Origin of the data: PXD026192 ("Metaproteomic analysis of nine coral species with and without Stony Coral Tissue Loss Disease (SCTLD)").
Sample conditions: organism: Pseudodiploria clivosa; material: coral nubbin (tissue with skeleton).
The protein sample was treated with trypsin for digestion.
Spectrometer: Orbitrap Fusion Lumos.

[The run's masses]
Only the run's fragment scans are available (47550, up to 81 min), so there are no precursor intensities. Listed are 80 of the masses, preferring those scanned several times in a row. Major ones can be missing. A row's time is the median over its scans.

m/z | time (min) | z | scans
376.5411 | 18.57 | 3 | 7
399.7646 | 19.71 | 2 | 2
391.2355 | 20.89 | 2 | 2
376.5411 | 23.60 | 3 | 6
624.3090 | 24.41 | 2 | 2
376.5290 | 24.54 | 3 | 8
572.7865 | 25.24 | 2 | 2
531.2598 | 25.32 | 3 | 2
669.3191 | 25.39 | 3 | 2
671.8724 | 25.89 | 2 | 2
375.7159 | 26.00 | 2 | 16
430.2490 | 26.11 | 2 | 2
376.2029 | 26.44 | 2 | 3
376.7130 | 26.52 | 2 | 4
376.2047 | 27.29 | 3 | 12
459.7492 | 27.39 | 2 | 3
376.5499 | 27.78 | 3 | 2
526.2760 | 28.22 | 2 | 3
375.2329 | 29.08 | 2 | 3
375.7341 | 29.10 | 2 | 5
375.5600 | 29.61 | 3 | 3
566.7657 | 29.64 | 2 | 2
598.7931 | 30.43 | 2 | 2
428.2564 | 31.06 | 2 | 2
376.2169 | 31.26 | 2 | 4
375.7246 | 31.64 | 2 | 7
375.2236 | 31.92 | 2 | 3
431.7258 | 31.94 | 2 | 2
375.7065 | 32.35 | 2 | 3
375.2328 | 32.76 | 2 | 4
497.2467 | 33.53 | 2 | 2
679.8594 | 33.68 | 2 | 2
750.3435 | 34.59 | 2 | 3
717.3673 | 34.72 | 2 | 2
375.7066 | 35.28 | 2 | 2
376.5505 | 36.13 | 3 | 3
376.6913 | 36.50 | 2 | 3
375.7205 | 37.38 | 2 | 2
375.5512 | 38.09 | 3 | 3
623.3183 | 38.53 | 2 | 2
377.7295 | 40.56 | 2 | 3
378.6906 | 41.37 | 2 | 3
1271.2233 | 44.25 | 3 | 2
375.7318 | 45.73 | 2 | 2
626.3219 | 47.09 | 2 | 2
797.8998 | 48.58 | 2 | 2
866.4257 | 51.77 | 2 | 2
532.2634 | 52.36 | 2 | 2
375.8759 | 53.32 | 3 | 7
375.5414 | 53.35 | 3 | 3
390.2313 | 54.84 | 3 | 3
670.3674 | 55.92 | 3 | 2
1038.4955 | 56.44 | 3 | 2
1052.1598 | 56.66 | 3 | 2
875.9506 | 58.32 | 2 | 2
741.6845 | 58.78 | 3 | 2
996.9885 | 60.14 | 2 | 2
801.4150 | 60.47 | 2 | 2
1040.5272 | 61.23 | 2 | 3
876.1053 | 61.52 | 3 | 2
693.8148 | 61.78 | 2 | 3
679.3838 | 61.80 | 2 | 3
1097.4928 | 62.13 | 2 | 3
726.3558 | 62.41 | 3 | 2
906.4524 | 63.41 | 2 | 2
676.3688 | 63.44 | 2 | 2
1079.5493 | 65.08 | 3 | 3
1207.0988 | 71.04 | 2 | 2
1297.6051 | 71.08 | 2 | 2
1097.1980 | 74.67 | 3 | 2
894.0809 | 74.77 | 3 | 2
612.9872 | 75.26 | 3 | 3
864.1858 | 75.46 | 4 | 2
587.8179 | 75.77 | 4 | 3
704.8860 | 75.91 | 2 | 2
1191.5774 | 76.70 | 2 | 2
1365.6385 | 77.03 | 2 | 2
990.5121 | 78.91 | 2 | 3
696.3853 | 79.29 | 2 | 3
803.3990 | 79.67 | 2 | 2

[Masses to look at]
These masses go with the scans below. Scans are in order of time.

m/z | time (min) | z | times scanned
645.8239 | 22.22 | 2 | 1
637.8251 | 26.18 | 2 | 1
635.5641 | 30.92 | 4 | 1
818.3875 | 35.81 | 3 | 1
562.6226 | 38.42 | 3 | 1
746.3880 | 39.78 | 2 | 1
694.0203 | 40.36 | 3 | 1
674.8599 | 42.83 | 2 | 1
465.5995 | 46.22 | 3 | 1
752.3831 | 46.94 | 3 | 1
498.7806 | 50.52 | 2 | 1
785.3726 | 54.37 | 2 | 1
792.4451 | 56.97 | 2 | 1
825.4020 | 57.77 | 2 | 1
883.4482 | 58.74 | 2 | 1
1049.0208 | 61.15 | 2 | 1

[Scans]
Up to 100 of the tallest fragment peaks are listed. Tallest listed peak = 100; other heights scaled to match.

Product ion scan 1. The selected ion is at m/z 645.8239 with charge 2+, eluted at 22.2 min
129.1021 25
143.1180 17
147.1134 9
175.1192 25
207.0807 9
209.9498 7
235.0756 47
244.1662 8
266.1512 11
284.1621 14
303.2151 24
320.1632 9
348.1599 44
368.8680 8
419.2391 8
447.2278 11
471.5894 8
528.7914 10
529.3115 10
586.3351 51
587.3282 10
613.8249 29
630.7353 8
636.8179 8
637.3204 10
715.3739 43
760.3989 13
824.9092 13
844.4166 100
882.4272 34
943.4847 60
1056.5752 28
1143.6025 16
First choice: M(+15.99)SLVEEGPEKR (99%)
Ions assigned:
175.12 → y1+
303.22 → y2+
529.31 → y4+
586.34 → y5+
715.37 → y6+
844.42 → y7+
943.48 → y8+
1056.58 → y9+
528.79 → y9++
1143.60 → y10+
235.08 → b2+
348.16 → b3+
447.23 → b4+
284.16 → b3-CH4SO+
207.08 → a2+
320.16 → a3+
613.82 → precursor-CH4SO++
636.82 → precursor-H2O++
637.32 → precursor-H2O++ M+1

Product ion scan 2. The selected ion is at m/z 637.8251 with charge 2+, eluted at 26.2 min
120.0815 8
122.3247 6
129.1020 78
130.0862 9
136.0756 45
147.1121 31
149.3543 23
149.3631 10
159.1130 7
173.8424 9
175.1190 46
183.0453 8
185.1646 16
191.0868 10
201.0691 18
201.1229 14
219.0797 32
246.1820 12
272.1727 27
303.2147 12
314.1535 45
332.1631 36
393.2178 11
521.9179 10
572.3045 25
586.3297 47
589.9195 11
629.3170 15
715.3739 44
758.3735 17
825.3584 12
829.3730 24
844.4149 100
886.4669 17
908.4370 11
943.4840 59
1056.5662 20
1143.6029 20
Compared with scan 1, this peptide measures about 16.00 Da lighter. Recurring here: scan 1's y1+, y2+, y5+, y6+, y7+, y8+, y9+ and y10+. Shifted by that mass: scan 1's b2+ to 219.08, b3+ to 332.16.
First choice: MSLVEEGPEKR (99%)
Ions assigned:
175.12 → y1+
303.21 → y2+
586.33 → y5+
715.37 → y6+
844.41 → y7+
943.48 → y8+
1056.57 → y9+
1143.60 → y10+
572.30 → y10++
219.08 → b2+
332.16 → b3+
201.07 → b2-H2O+
314.15 → b3-H2O+
191.09 → a2+
629.32 → precursor-NH3++
201.12 → int SL

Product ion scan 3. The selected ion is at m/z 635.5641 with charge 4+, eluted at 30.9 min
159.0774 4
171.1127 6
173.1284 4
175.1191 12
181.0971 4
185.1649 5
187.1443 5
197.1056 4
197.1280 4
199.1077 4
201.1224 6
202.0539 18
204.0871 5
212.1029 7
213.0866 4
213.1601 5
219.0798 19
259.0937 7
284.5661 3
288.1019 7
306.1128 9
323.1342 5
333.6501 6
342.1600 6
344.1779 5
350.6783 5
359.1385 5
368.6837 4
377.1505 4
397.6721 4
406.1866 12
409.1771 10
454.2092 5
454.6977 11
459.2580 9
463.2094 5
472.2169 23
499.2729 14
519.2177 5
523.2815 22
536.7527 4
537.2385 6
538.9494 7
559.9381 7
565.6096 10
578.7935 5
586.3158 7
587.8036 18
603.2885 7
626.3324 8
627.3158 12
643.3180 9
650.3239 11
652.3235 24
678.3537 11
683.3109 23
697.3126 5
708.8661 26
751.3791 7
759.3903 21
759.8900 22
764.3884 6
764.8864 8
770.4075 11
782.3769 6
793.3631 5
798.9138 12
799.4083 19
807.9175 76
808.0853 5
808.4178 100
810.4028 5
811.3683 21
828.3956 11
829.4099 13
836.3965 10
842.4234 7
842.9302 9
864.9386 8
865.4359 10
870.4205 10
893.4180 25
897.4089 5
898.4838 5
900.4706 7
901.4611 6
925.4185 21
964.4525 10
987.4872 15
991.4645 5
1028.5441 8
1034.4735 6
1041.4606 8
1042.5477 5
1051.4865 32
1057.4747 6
First choice: unknown

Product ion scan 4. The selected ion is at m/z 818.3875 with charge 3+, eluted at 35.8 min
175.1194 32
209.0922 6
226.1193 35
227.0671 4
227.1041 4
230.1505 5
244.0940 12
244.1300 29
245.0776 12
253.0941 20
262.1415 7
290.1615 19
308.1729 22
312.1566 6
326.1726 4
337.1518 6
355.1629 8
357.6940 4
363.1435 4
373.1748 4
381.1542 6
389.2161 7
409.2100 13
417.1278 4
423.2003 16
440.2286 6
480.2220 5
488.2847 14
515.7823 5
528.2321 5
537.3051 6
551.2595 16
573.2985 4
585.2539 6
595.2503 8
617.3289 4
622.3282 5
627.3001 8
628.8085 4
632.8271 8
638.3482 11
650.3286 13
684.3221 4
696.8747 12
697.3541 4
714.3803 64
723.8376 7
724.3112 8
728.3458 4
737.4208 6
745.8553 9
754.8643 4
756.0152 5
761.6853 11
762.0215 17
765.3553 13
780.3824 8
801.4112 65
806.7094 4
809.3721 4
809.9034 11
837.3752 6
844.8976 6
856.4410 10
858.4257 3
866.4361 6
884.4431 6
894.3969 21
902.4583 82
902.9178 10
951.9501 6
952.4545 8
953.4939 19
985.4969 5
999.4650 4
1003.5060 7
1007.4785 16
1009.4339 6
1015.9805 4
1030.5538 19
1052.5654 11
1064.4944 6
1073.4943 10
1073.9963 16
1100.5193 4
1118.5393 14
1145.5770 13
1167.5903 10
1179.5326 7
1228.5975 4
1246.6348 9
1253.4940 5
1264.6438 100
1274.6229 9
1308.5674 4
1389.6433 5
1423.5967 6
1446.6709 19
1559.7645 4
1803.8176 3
First choice: GLHDQVDELGDEDKTSPEVVDR (99%)
Ions assigned:
175.12 → y1+
389.22 → y3+
488.28 → y4+
617.33 → y5+
714.38 → y6+
357.69 → y6++
801.41 → y7+
902.46 → y8+
1030.55 → y9+
515.78 → y9++
1145.58 → y10+
573.30 → y10++
1274.62 → y11+
1389.64 → y12+
1446.67 → y13+
723.84 → y13++
1559.76 → y14+
780.38 → y14++
844.90 → y15++
1803.82 → y16+
951.95 → y17++
1015.98 → y18++
1073.49 → y19++
761.69 → y20+++
308.17 → b3+
423.20 → b4+
551.26 → b5+
650.33 → b6+
765.36 → b7+
894.40 → b8+
1007.48 → b9+
1064.49 → b10+
1179.53 → b11+
1308.57 → b12+
1423.60 → b13+
697.35 → y6-NH3+
884.44 → y8-H2O+
628.81 → y11-H2O++
290.16 → b3-H2O+
1074.00 → b20-NH3++
622.33 → a6+
209.09 → int PE-H2O
227.07 → int DE-H2O
227.10 → int PE
230.15 → int KT
244.09 → int DQ
244.13 → int DK
245.08 → int DE
253.09 → int HD
326.17 → int PEV
355.16 → int EDK-H2O
373.17 → int EDK
381.15 → int HDQ
417.13 → int GDED
480.22 → int HDQV
762.02 → y20+++ M+1
952.45 → y17++ M+1

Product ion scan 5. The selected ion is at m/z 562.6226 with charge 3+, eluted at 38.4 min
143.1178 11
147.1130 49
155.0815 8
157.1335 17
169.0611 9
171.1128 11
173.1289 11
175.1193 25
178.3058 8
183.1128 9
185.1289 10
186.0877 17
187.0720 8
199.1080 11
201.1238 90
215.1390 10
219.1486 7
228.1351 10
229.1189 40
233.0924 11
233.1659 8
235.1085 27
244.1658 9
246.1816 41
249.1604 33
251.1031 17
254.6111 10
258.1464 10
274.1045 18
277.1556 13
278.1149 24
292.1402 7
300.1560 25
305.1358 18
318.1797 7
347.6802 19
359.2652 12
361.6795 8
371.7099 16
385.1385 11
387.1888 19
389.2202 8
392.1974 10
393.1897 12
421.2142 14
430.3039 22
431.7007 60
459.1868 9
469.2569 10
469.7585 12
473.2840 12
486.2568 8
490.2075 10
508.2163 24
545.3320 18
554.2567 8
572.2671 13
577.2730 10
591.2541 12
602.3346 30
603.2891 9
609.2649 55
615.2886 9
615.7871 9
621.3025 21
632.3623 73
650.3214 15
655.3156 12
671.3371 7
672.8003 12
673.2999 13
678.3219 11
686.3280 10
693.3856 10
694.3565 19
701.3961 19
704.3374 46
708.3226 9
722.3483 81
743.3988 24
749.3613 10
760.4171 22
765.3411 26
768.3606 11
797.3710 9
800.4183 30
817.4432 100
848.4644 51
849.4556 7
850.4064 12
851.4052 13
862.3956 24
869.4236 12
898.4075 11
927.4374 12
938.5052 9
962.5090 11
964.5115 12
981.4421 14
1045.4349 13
First choice: TPGHTDLFGQSDAIVK (98%)
Ions assigned:
147.11 → y1+
246.18 → y2+
359.27 → y3+
430.30 → y4+
545.33 → y5+
632.36 → y6+
760.42 → y7+
817.44 → y8+
964.51 → y9+
199.11 → b2+
393.19 → b4+
609.26 → b6+
305.14 → b6++
722.35 → b7+
361.68 → b7++
869.42 → b8+
743.40 → y7-NH3+
371.71 → y7-H2O++
800.42 → y8-NH3+
591.25 → b6-H2O+
704.34 → b7-H2O+
851.41 → b8-H2O+
171.11 → a2+
228.14 → a3+
694.36 → a7+
274.10 → int SDA
292.14 → int PGH
300.16 → int DAI
318.18 → int LFG
387.19 → int SDAI
508.22 → int PGHTD
621.30 → int PGHTDL

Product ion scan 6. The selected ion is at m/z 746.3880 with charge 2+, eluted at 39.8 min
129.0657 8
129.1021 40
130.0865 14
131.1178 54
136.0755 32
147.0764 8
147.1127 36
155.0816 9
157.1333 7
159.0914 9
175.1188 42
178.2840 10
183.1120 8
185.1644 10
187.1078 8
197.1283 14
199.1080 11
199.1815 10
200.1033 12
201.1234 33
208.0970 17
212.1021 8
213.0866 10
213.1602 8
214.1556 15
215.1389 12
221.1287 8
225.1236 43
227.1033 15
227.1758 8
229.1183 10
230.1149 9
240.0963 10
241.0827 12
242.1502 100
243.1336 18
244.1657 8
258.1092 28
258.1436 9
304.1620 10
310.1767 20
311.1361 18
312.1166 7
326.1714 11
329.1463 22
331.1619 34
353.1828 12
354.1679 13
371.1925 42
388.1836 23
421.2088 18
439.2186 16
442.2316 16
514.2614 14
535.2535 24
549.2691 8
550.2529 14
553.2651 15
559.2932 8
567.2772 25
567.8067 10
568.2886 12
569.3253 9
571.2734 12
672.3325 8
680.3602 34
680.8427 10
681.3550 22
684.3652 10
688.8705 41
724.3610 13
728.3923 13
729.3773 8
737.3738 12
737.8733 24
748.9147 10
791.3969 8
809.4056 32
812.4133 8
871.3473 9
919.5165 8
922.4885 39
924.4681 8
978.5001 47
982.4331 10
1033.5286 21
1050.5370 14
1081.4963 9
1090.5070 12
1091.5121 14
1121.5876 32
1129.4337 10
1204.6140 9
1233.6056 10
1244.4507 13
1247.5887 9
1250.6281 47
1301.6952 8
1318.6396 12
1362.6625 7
First choice: LQEAQLELQEYK (99%)
Ions assigned:
147.11 → y1+
310.18 → y2+
439.22 → y3+
567.28 → y4+
680.36 → y5+
809.41 → y6+
922.49 → y7+
1050.54 → y8+
1121.59 → y9+
1250.63 → y10+
242.15 → b2+
371.19 → b3+
442.23 → b4+
812.41 → b7+
129.10 → y1-H2O+
130.09 → y1-NH3+
421.21 → y3-H2O+
549.27 → y4-H2O+
550.25 → y4-NH3+
791.40 → y6-H2O+
1033.53 → y8-NH3+
1233.61 → y10-NH3+
680.84 → y11-H2O++
225.12 → b2-NH3+
353.18 → b3-H2O+
354.17 → b3-NH3+
553.27 → b5-NH3+
214.16 → a2+
737.87 → precursor-NH3++
200.10 → int AQ
215.14 → int LE-CO
230.11 → int QE-CO
240.10 → int QE-H2O
243.13 → int LE
258.11 → int QE
311.14 → int QEA-H2O
329.15 → int QEA
136.08 → imm. Y

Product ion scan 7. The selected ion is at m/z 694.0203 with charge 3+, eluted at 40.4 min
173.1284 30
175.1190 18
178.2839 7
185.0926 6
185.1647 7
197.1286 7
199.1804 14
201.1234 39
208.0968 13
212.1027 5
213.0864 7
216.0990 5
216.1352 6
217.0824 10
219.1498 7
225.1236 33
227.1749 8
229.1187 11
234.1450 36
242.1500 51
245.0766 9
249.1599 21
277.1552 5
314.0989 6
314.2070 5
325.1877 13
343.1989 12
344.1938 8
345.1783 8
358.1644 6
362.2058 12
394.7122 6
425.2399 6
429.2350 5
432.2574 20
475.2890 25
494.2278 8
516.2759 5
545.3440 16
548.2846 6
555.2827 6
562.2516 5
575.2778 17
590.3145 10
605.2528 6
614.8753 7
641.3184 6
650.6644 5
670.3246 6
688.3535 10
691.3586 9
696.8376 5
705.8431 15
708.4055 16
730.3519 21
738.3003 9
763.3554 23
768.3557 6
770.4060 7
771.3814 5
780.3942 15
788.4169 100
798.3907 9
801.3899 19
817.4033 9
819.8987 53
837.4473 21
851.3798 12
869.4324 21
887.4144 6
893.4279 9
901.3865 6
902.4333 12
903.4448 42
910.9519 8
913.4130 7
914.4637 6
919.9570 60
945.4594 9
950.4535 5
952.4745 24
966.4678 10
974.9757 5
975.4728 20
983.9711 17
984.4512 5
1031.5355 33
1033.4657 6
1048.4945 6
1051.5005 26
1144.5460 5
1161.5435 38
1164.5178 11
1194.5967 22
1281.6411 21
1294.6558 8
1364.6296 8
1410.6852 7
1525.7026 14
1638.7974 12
First choice: LQTVLDESYKDPTN(+0.98)LQSK (99%)
Ions assigned:
234.15 → y2+
362.21 → y3+
475.29 → y4+
590.31 → y5+
691.36 → y6+
788.42 → y7+
394.71 → y7++
903.44 → y8+
1031.54 → y9+
516.28 → y9++
1194.60 → y10+
1281.64 → y11+
641.32 → y11++
1410.69 → y12+
705.84 → y12++
1525.70 → y13+
763.36 → y13++
1638.80 → y14+
819.90 → y14++
869.43 → y15++
919.96 → y16++
242.15 → b2+
343.20 → b3+
216.14 → y2-H2O+
344.19 → y3-H2O+
345.18 → y3-NH3+
770.41 → y7-H2O+
771.38 → y7-NH3+
696.84 → y12-H2O++
910.95 → y16-H2O++
974.98 → y17-H2O++
975.47 → y17-NH3++
225.12 → b2-NH3+
325.19 → b3-H2O+
425.24 → b4-NH3+
688.35 → precursor-NH3+++
173.13 → int TV-CO
185.09 → int DP-CO
201.12 → int TV
213.09 → int DP
216.10 → int QS
217.08 → int ES
229.12 → int LD
245.08 → int DE
314.21 → int TVL
358.16 → int LDE
429.24 → int TVLD
494.23 → int SYKD
555.28 → int PTN(+0.98)LQ

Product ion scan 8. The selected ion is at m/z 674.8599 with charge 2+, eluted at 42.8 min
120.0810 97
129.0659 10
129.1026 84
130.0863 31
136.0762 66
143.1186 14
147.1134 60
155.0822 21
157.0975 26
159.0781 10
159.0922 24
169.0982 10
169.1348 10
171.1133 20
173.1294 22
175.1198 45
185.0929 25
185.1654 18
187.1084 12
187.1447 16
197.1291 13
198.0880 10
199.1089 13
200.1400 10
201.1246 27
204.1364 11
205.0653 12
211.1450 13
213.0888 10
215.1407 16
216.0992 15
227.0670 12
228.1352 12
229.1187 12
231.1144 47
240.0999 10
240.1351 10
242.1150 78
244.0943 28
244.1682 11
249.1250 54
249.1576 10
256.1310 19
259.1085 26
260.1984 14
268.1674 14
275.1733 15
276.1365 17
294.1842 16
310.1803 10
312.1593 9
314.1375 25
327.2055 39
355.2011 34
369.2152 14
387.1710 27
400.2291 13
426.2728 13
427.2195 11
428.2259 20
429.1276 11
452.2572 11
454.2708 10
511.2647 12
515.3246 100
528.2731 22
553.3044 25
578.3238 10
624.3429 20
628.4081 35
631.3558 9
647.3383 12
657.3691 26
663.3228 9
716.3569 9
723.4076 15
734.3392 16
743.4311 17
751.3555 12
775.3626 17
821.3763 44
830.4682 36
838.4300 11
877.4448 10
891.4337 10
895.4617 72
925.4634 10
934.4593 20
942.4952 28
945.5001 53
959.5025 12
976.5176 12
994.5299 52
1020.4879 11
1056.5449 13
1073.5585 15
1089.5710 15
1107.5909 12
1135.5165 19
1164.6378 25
First choice: SPGLVGDVATGTFK (99%)
Ions assigned:
147.11 → y1+
294.18 → y2+
452.26 → y4+
553.30 → y5+
624.34 → y6+
723.41 → y7+
838.43 → y8+
895.46 → y9+
994.53 → y10+
1164.64 → y12+
631.36 → y13++
185.09 → b2+
242.12 → b3+
355.20 → b4+
454.27 → b5+
129.10 → y1-H2O+
130.09 → y1-NH3+
877.44 → y9-H2O+
976.52 → y10-H2O+
157.10 → a2+
327.21 → a4+
426.27 → a5+
268.17 → int PGL
120.08 → imm. F

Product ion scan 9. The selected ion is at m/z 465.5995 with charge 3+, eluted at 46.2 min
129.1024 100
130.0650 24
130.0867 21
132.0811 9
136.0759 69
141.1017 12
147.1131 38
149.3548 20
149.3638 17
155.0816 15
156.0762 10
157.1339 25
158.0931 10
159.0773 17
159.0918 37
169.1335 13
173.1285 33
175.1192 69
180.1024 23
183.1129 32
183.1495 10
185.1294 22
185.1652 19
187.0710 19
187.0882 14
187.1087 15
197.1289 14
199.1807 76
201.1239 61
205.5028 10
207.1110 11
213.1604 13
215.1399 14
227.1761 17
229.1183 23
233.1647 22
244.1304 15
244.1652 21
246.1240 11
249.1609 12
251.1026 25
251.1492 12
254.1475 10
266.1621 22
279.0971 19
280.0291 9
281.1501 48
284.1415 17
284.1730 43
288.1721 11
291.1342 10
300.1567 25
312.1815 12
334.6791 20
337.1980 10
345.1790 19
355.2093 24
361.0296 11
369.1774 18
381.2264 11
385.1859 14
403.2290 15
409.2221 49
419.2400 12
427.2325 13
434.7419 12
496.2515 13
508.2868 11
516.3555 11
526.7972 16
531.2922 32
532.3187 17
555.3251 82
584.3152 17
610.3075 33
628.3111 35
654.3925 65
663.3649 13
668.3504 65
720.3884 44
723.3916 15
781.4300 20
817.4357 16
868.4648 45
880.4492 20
First choice: no peptide assigned

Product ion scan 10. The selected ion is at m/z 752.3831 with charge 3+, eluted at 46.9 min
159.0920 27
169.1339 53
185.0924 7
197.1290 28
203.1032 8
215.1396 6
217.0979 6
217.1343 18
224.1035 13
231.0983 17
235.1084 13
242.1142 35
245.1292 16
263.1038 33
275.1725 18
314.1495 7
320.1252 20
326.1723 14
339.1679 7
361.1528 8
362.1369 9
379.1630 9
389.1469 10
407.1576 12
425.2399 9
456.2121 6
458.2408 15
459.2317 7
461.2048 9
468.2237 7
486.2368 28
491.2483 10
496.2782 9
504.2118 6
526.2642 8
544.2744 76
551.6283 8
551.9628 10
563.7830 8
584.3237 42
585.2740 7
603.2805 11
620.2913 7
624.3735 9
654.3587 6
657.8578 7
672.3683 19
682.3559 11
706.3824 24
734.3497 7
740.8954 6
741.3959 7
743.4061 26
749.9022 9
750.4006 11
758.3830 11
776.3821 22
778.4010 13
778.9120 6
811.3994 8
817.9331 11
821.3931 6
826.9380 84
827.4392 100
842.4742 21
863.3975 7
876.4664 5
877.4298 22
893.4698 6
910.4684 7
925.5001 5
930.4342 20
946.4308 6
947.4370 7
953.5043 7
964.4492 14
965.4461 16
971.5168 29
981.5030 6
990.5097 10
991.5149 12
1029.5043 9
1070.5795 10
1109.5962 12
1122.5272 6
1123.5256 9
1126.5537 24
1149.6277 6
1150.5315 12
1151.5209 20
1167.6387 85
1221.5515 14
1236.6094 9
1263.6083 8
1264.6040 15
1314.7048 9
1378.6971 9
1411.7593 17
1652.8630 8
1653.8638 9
First choice: FDGSPVPGSPFPVEVAKPGDAGK (99%)
Ions assigned:
275.17 → y3+
544.27 → y6+
672.37 → y7+
743.41 → y8+
842.47 → y9+
971.52 → y10+
1070.58 → y11+
1167.64 → y12+
584.32 → y12++
1314.70 → y13+
657.86 → y13++
1411.76 → y14+
706.38 → y14++
749.90 → y15++
1652.86 → y17+
826.94 → y17++
876.47 → y18++
263.10 → b2+
320.13 → b3+
407.16 → b4+
504.21 → b5+
603.28 → b6+
526.26 → y6-H2O+
654.36 → y7-H2O+
953.50 → y10-H2O+
1149.63 → y12-H2O+
740.90 → y15-H2O++
817.93 → y17-H2O++
389.15 → b4-H2O+
585.27 → b6-H2O+
235.11 → a2+
379.16 → a4+
169.13 → int PV-CO
185.09 → int SP
197.13 → int PV
217.13 → int PF-CO
224.10 → int GSP-H2O
242.11 → int GSP
245.13 → int PF
326.17 → int PVE
339.17 → int PGSP
425.24 → int PVEV
486.24 → int PGSPF
496.28 → int PVEVA
624.37 → int PVEVAK
741.40 → y15-H2O++ M+1
750.40 → y15++ M+1
827.44 → y17++ M+1
1653.86 → y17+ M+1

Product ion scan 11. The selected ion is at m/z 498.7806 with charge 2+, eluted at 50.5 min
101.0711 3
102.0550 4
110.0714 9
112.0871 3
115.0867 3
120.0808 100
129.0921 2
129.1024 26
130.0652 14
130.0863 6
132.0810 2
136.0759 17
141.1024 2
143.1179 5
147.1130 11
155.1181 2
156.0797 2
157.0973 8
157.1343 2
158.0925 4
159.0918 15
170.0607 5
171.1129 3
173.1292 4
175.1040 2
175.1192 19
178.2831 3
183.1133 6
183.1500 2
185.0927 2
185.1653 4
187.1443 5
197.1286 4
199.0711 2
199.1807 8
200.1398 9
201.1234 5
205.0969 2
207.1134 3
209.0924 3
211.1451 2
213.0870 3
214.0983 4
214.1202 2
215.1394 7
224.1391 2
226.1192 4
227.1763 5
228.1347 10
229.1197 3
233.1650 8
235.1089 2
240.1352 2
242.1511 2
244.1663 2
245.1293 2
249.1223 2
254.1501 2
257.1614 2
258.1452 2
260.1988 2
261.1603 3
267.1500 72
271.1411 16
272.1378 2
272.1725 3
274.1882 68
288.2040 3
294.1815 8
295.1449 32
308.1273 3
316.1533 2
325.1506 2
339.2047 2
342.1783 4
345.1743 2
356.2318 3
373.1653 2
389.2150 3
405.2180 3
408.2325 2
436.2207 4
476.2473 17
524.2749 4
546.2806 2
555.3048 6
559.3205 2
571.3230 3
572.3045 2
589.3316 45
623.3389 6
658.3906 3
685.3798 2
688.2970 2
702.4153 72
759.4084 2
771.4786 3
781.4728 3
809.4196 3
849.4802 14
First choice: FFILSDVR (99%)
Ions assigned:
175.12 → y1+
274.19 → y2+
389.22 → y3+
476.25 → y4+
589.33 → y5+
702.42 → y6+
849.48 → y7+
295.14 → b2+
408.23 → b3+
158.09 → y1-NH3+
257.16 → y2-NH3+
571.32 → y5-H2O+
572.30 → y5-NH3+
267.15 → a2+
173.13 → int LS-CO
183.11 → int LS-H2O
199.18 → int IL-CO
201.12 → int LS
227.18 → int IL
233.17 → int FI-CO
261.16 → int FI
316.15 → int LSD
112.09 → imm. R-NH3
120.08 → imm. F

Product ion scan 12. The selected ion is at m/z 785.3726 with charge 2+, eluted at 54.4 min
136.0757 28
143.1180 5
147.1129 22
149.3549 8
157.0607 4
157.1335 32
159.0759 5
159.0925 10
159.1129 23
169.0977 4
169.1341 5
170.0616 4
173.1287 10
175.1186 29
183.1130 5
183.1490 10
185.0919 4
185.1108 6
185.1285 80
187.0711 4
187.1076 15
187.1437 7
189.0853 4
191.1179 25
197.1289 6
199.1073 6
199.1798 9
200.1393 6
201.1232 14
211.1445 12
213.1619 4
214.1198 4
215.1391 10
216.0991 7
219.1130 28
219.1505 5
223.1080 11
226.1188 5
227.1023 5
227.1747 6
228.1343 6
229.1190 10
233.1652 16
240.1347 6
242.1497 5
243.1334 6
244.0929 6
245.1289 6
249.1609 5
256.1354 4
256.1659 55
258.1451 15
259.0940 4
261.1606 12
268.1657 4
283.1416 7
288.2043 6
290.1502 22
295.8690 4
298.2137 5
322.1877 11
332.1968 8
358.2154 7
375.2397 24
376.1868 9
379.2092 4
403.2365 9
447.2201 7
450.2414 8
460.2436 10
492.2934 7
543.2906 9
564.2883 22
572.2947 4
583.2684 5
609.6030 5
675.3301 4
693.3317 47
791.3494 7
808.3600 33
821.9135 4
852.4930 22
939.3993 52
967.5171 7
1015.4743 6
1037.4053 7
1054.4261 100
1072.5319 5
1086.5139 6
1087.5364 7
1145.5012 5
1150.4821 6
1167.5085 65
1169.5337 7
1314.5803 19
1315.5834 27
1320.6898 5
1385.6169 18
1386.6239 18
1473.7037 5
First choice: LAAFLDMDENQFR (99%)
Ions assigned:
175.12 → y1+
322.19 → y2+
450.24 → y3+
564.29 → y4+
693.33 → y5+
808.36 → y6+
939.40 → y7+
1054.43 → y8+
1167.51 → y9+
1314.58 → y10+
1385.62 → y11+
185.13 → b2+
256.17 → b3+
403.24 → b4+
1037.41 → y8-NH3+
1150.48 → y9-NH3+
157.13 → a2+
375.24 → a4+
191.12 → int AF-CO
201.12 → int LD-CO
216.10 → int EN-CO
219.11 → int AF
229.12 → int LD
233.17 → int FL-CO
244.09 → int EN
261.16 → int FL
290.15 → int AAF
332.20 → int AFL
376.19 → int FLD
1315.58 → y10+ M+1
1386.62 → y11+ M+1

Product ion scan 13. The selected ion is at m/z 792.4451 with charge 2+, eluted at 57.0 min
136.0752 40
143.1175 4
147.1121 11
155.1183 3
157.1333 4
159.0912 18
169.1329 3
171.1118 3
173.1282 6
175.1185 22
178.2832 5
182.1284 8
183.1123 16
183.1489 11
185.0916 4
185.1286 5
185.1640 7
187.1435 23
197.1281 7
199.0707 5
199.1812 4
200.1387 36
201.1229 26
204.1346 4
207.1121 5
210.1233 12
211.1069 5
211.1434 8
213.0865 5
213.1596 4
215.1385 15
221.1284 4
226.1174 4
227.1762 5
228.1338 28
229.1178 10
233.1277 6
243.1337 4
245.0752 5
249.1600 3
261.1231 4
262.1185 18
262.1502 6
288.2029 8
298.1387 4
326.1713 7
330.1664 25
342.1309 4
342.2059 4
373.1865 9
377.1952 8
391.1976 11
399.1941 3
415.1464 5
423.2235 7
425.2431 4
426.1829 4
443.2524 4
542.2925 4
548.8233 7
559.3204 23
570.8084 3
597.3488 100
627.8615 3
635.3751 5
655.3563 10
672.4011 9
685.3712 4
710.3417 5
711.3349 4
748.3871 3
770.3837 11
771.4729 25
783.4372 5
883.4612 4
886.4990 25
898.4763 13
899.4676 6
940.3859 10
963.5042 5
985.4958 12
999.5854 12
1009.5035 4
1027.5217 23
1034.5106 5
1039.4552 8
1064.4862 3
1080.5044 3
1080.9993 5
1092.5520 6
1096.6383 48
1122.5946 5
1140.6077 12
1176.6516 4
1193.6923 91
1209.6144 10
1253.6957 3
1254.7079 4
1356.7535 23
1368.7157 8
First choice: QVYPPIN(+0.98)VLPSLSR (99%)
Ions assigned:
175.12 → y1+
262.15 → y2+
559.32 → y5+
672.40 → y6+
771.47 → y7+
886.50 → y8+
999.59 → y9+
1096.64 → y10+
548.82 → y10++
1193.69 → y11+
597.35 → y11++
1356.75 → y12+
228.13 → b2+
391.20 → b3+
542.29 → y5-NH3+
210.12 → b2-H2O+
211.11 → b2-NH3+
373.19 → b3-H2O+
200.14 → a2+
783.44 → precursor-H2O++
173.13 → int SL-CO
183.11 → int SL-H2O
183.15 → int PI-CO
185.09 → int PS
185.16 → int VL-CO
201.12 → int SL
211.14 → int PI
213.16 → int VL
229.12 → int IN(+0.98)
233.13 → int YP-CO
261.12 → int YP
326.17 → int PIN(+0.98)
423.22 → int PPIN(+0.98)
425.24 → int PIN(+0.98)V
635.38 → int PPIN(+0.98)VL
136.08 → imm. Y

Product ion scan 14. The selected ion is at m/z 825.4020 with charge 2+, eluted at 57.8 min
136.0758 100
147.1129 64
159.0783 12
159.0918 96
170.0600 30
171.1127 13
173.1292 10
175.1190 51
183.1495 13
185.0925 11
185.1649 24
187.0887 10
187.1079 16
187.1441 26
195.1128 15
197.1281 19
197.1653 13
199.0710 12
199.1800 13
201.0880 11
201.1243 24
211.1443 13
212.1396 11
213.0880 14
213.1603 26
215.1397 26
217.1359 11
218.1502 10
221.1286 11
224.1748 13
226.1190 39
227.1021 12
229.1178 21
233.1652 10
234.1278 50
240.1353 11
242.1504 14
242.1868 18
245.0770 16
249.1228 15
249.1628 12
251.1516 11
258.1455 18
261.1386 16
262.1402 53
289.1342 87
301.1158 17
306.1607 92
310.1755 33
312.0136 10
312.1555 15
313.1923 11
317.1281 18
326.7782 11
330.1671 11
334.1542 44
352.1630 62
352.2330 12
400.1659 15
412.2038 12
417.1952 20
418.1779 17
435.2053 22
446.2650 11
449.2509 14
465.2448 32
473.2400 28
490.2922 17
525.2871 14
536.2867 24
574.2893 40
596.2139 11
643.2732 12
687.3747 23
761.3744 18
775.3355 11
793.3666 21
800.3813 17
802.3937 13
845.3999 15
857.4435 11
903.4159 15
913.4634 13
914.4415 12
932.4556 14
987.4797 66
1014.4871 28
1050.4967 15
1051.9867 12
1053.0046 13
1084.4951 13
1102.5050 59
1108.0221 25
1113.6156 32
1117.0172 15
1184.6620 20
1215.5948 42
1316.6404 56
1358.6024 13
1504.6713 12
First choice: WFTLDGQDLTYYK (99%)
Ions assigned:
147.11 → y1+
310.18 → y2+
473.24 → y3+
574.29 → y4+
687.37 → y5+
802.39 → y6+
987.48 → y8+
1102.51 → y9+
1215.59 → y10+
1316.64 → y11+
334.15 → b2+
435.21 → b3+
1084.50 → y9-H2O+
417.20 → b3-H2O+
306.16 → a2+
301.12 → int DGQ
312.16 → int TLD-H2O
330.17 → int TLD
136.08 → imm. Y
159.09 → imm. W

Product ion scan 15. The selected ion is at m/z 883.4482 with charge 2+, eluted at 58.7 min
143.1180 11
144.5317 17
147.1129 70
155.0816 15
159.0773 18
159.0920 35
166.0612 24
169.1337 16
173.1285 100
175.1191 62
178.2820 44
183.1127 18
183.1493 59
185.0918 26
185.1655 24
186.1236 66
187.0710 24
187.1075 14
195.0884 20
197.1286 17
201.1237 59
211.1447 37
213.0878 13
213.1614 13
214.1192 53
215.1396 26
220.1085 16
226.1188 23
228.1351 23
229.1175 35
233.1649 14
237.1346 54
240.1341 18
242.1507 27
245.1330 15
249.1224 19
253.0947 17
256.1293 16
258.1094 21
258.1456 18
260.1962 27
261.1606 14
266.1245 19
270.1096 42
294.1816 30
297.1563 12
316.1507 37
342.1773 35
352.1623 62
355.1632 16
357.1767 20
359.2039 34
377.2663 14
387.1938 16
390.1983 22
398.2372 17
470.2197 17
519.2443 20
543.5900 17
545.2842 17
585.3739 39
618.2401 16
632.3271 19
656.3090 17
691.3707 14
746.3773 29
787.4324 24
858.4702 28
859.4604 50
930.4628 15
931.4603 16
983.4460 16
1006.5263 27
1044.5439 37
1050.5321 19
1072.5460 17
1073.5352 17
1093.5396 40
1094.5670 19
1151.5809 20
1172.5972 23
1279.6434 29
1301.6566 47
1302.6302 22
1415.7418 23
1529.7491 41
First choice: VHDIEQWASN(+0.98)LLPSR (99%)
Ions assigned:
175.12 → y1+
359.20 → y3+
585.37 → y5+
787.43 → y7+
858.47 → y8+
1044.54 → y9+
1172.60 → y10+
1301.66 → y11+
1529.75 → y13+
237.13 → b2+
352.16 → b3+
342.18 → y3-NH3+
316.15 → int SN(+0.98)L
159.09 → imm. W

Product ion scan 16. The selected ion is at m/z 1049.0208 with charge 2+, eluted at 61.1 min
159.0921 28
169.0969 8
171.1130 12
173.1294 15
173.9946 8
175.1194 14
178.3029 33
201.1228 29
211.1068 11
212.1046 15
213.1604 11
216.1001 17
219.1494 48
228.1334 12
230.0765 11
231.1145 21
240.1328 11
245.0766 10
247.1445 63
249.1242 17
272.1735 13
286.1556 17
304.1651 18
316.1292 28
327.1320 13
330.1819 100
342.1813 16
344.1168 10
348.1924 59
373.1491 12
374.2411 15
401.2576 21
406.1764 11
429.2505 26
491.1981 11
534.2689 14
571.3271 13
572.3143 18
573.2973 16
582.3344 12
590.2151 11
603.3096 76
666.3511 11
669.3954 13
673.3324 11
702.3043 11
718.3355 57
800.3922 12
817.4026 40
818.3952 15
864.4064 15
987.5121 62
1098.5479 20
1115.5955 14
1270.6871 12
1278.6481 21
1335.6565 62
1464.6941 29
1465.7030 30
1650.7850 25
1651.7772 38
First choice: VFTVWEGYQGLVDGGDNIK (99%)
Ions assigned:
374.24 → y3+
603.31 → y6+
718.34 → y7+
817.40 → y8+
987.51 → y10+
1278.65 → y12+
1335.66 → y13+
1464.69 → y14+
1650.79 → y15+
247.14 → b2+
348.19 → b3+
1098.55 → y11-NH3+
330.18 → b3-H2O+
429.25 → b4-H2O+
219.15 → a2+
171.11 → int GL
173.13 → int TV-CO
201.12 → int TV
213.16 → int LV
228.13 → int NI
230.08 → int DN
231.11 → int FT-H2O
249.12 → int FT
286.16 → int VW
316.13 → int WE
373.15 → int WEG
534.27 → int FTVW
159.09 → imm. W
1465.70 → y14+ M+1
1651.78 → y15+ M+1

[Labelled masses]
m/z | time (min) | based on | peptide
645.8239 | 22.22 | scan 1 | M(+15.99)SLVEEGPEKR
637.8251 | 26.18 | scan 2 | MSLVEEGPEKR
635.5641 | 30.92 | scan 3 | unlabelled
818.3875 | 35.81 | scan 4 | GLHDQVDELGDEDKTSPEVVDR
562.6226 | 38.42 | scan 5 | TPGHTDLFGQSDAIVK
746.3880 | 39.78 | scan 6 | LQEAQLELQEYK
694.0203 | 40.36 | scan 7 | LQTVLDESYKDPTN(+0.98)LQSK
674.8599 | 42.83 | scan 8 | SPGLVGDVATGTFK
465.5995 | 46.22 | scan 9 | unlabelled
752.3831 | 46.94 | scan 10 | FDGSPVPGSPFPVEVAKPGDAGK
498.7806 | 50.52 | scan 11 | FFILSDVR
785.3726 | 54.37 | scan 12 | LAAFLDMDENQFR
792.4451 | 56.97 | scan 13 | QVYPPIN(+0.98)VLPSLSR
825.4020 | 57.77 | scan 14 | WFTLDGQDLTYYK
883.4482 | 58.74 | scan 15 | VHDIEQWASN(+0.98)LLPSR
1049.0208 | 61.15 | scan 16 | VFTVWEGYQGLVDGGDNIK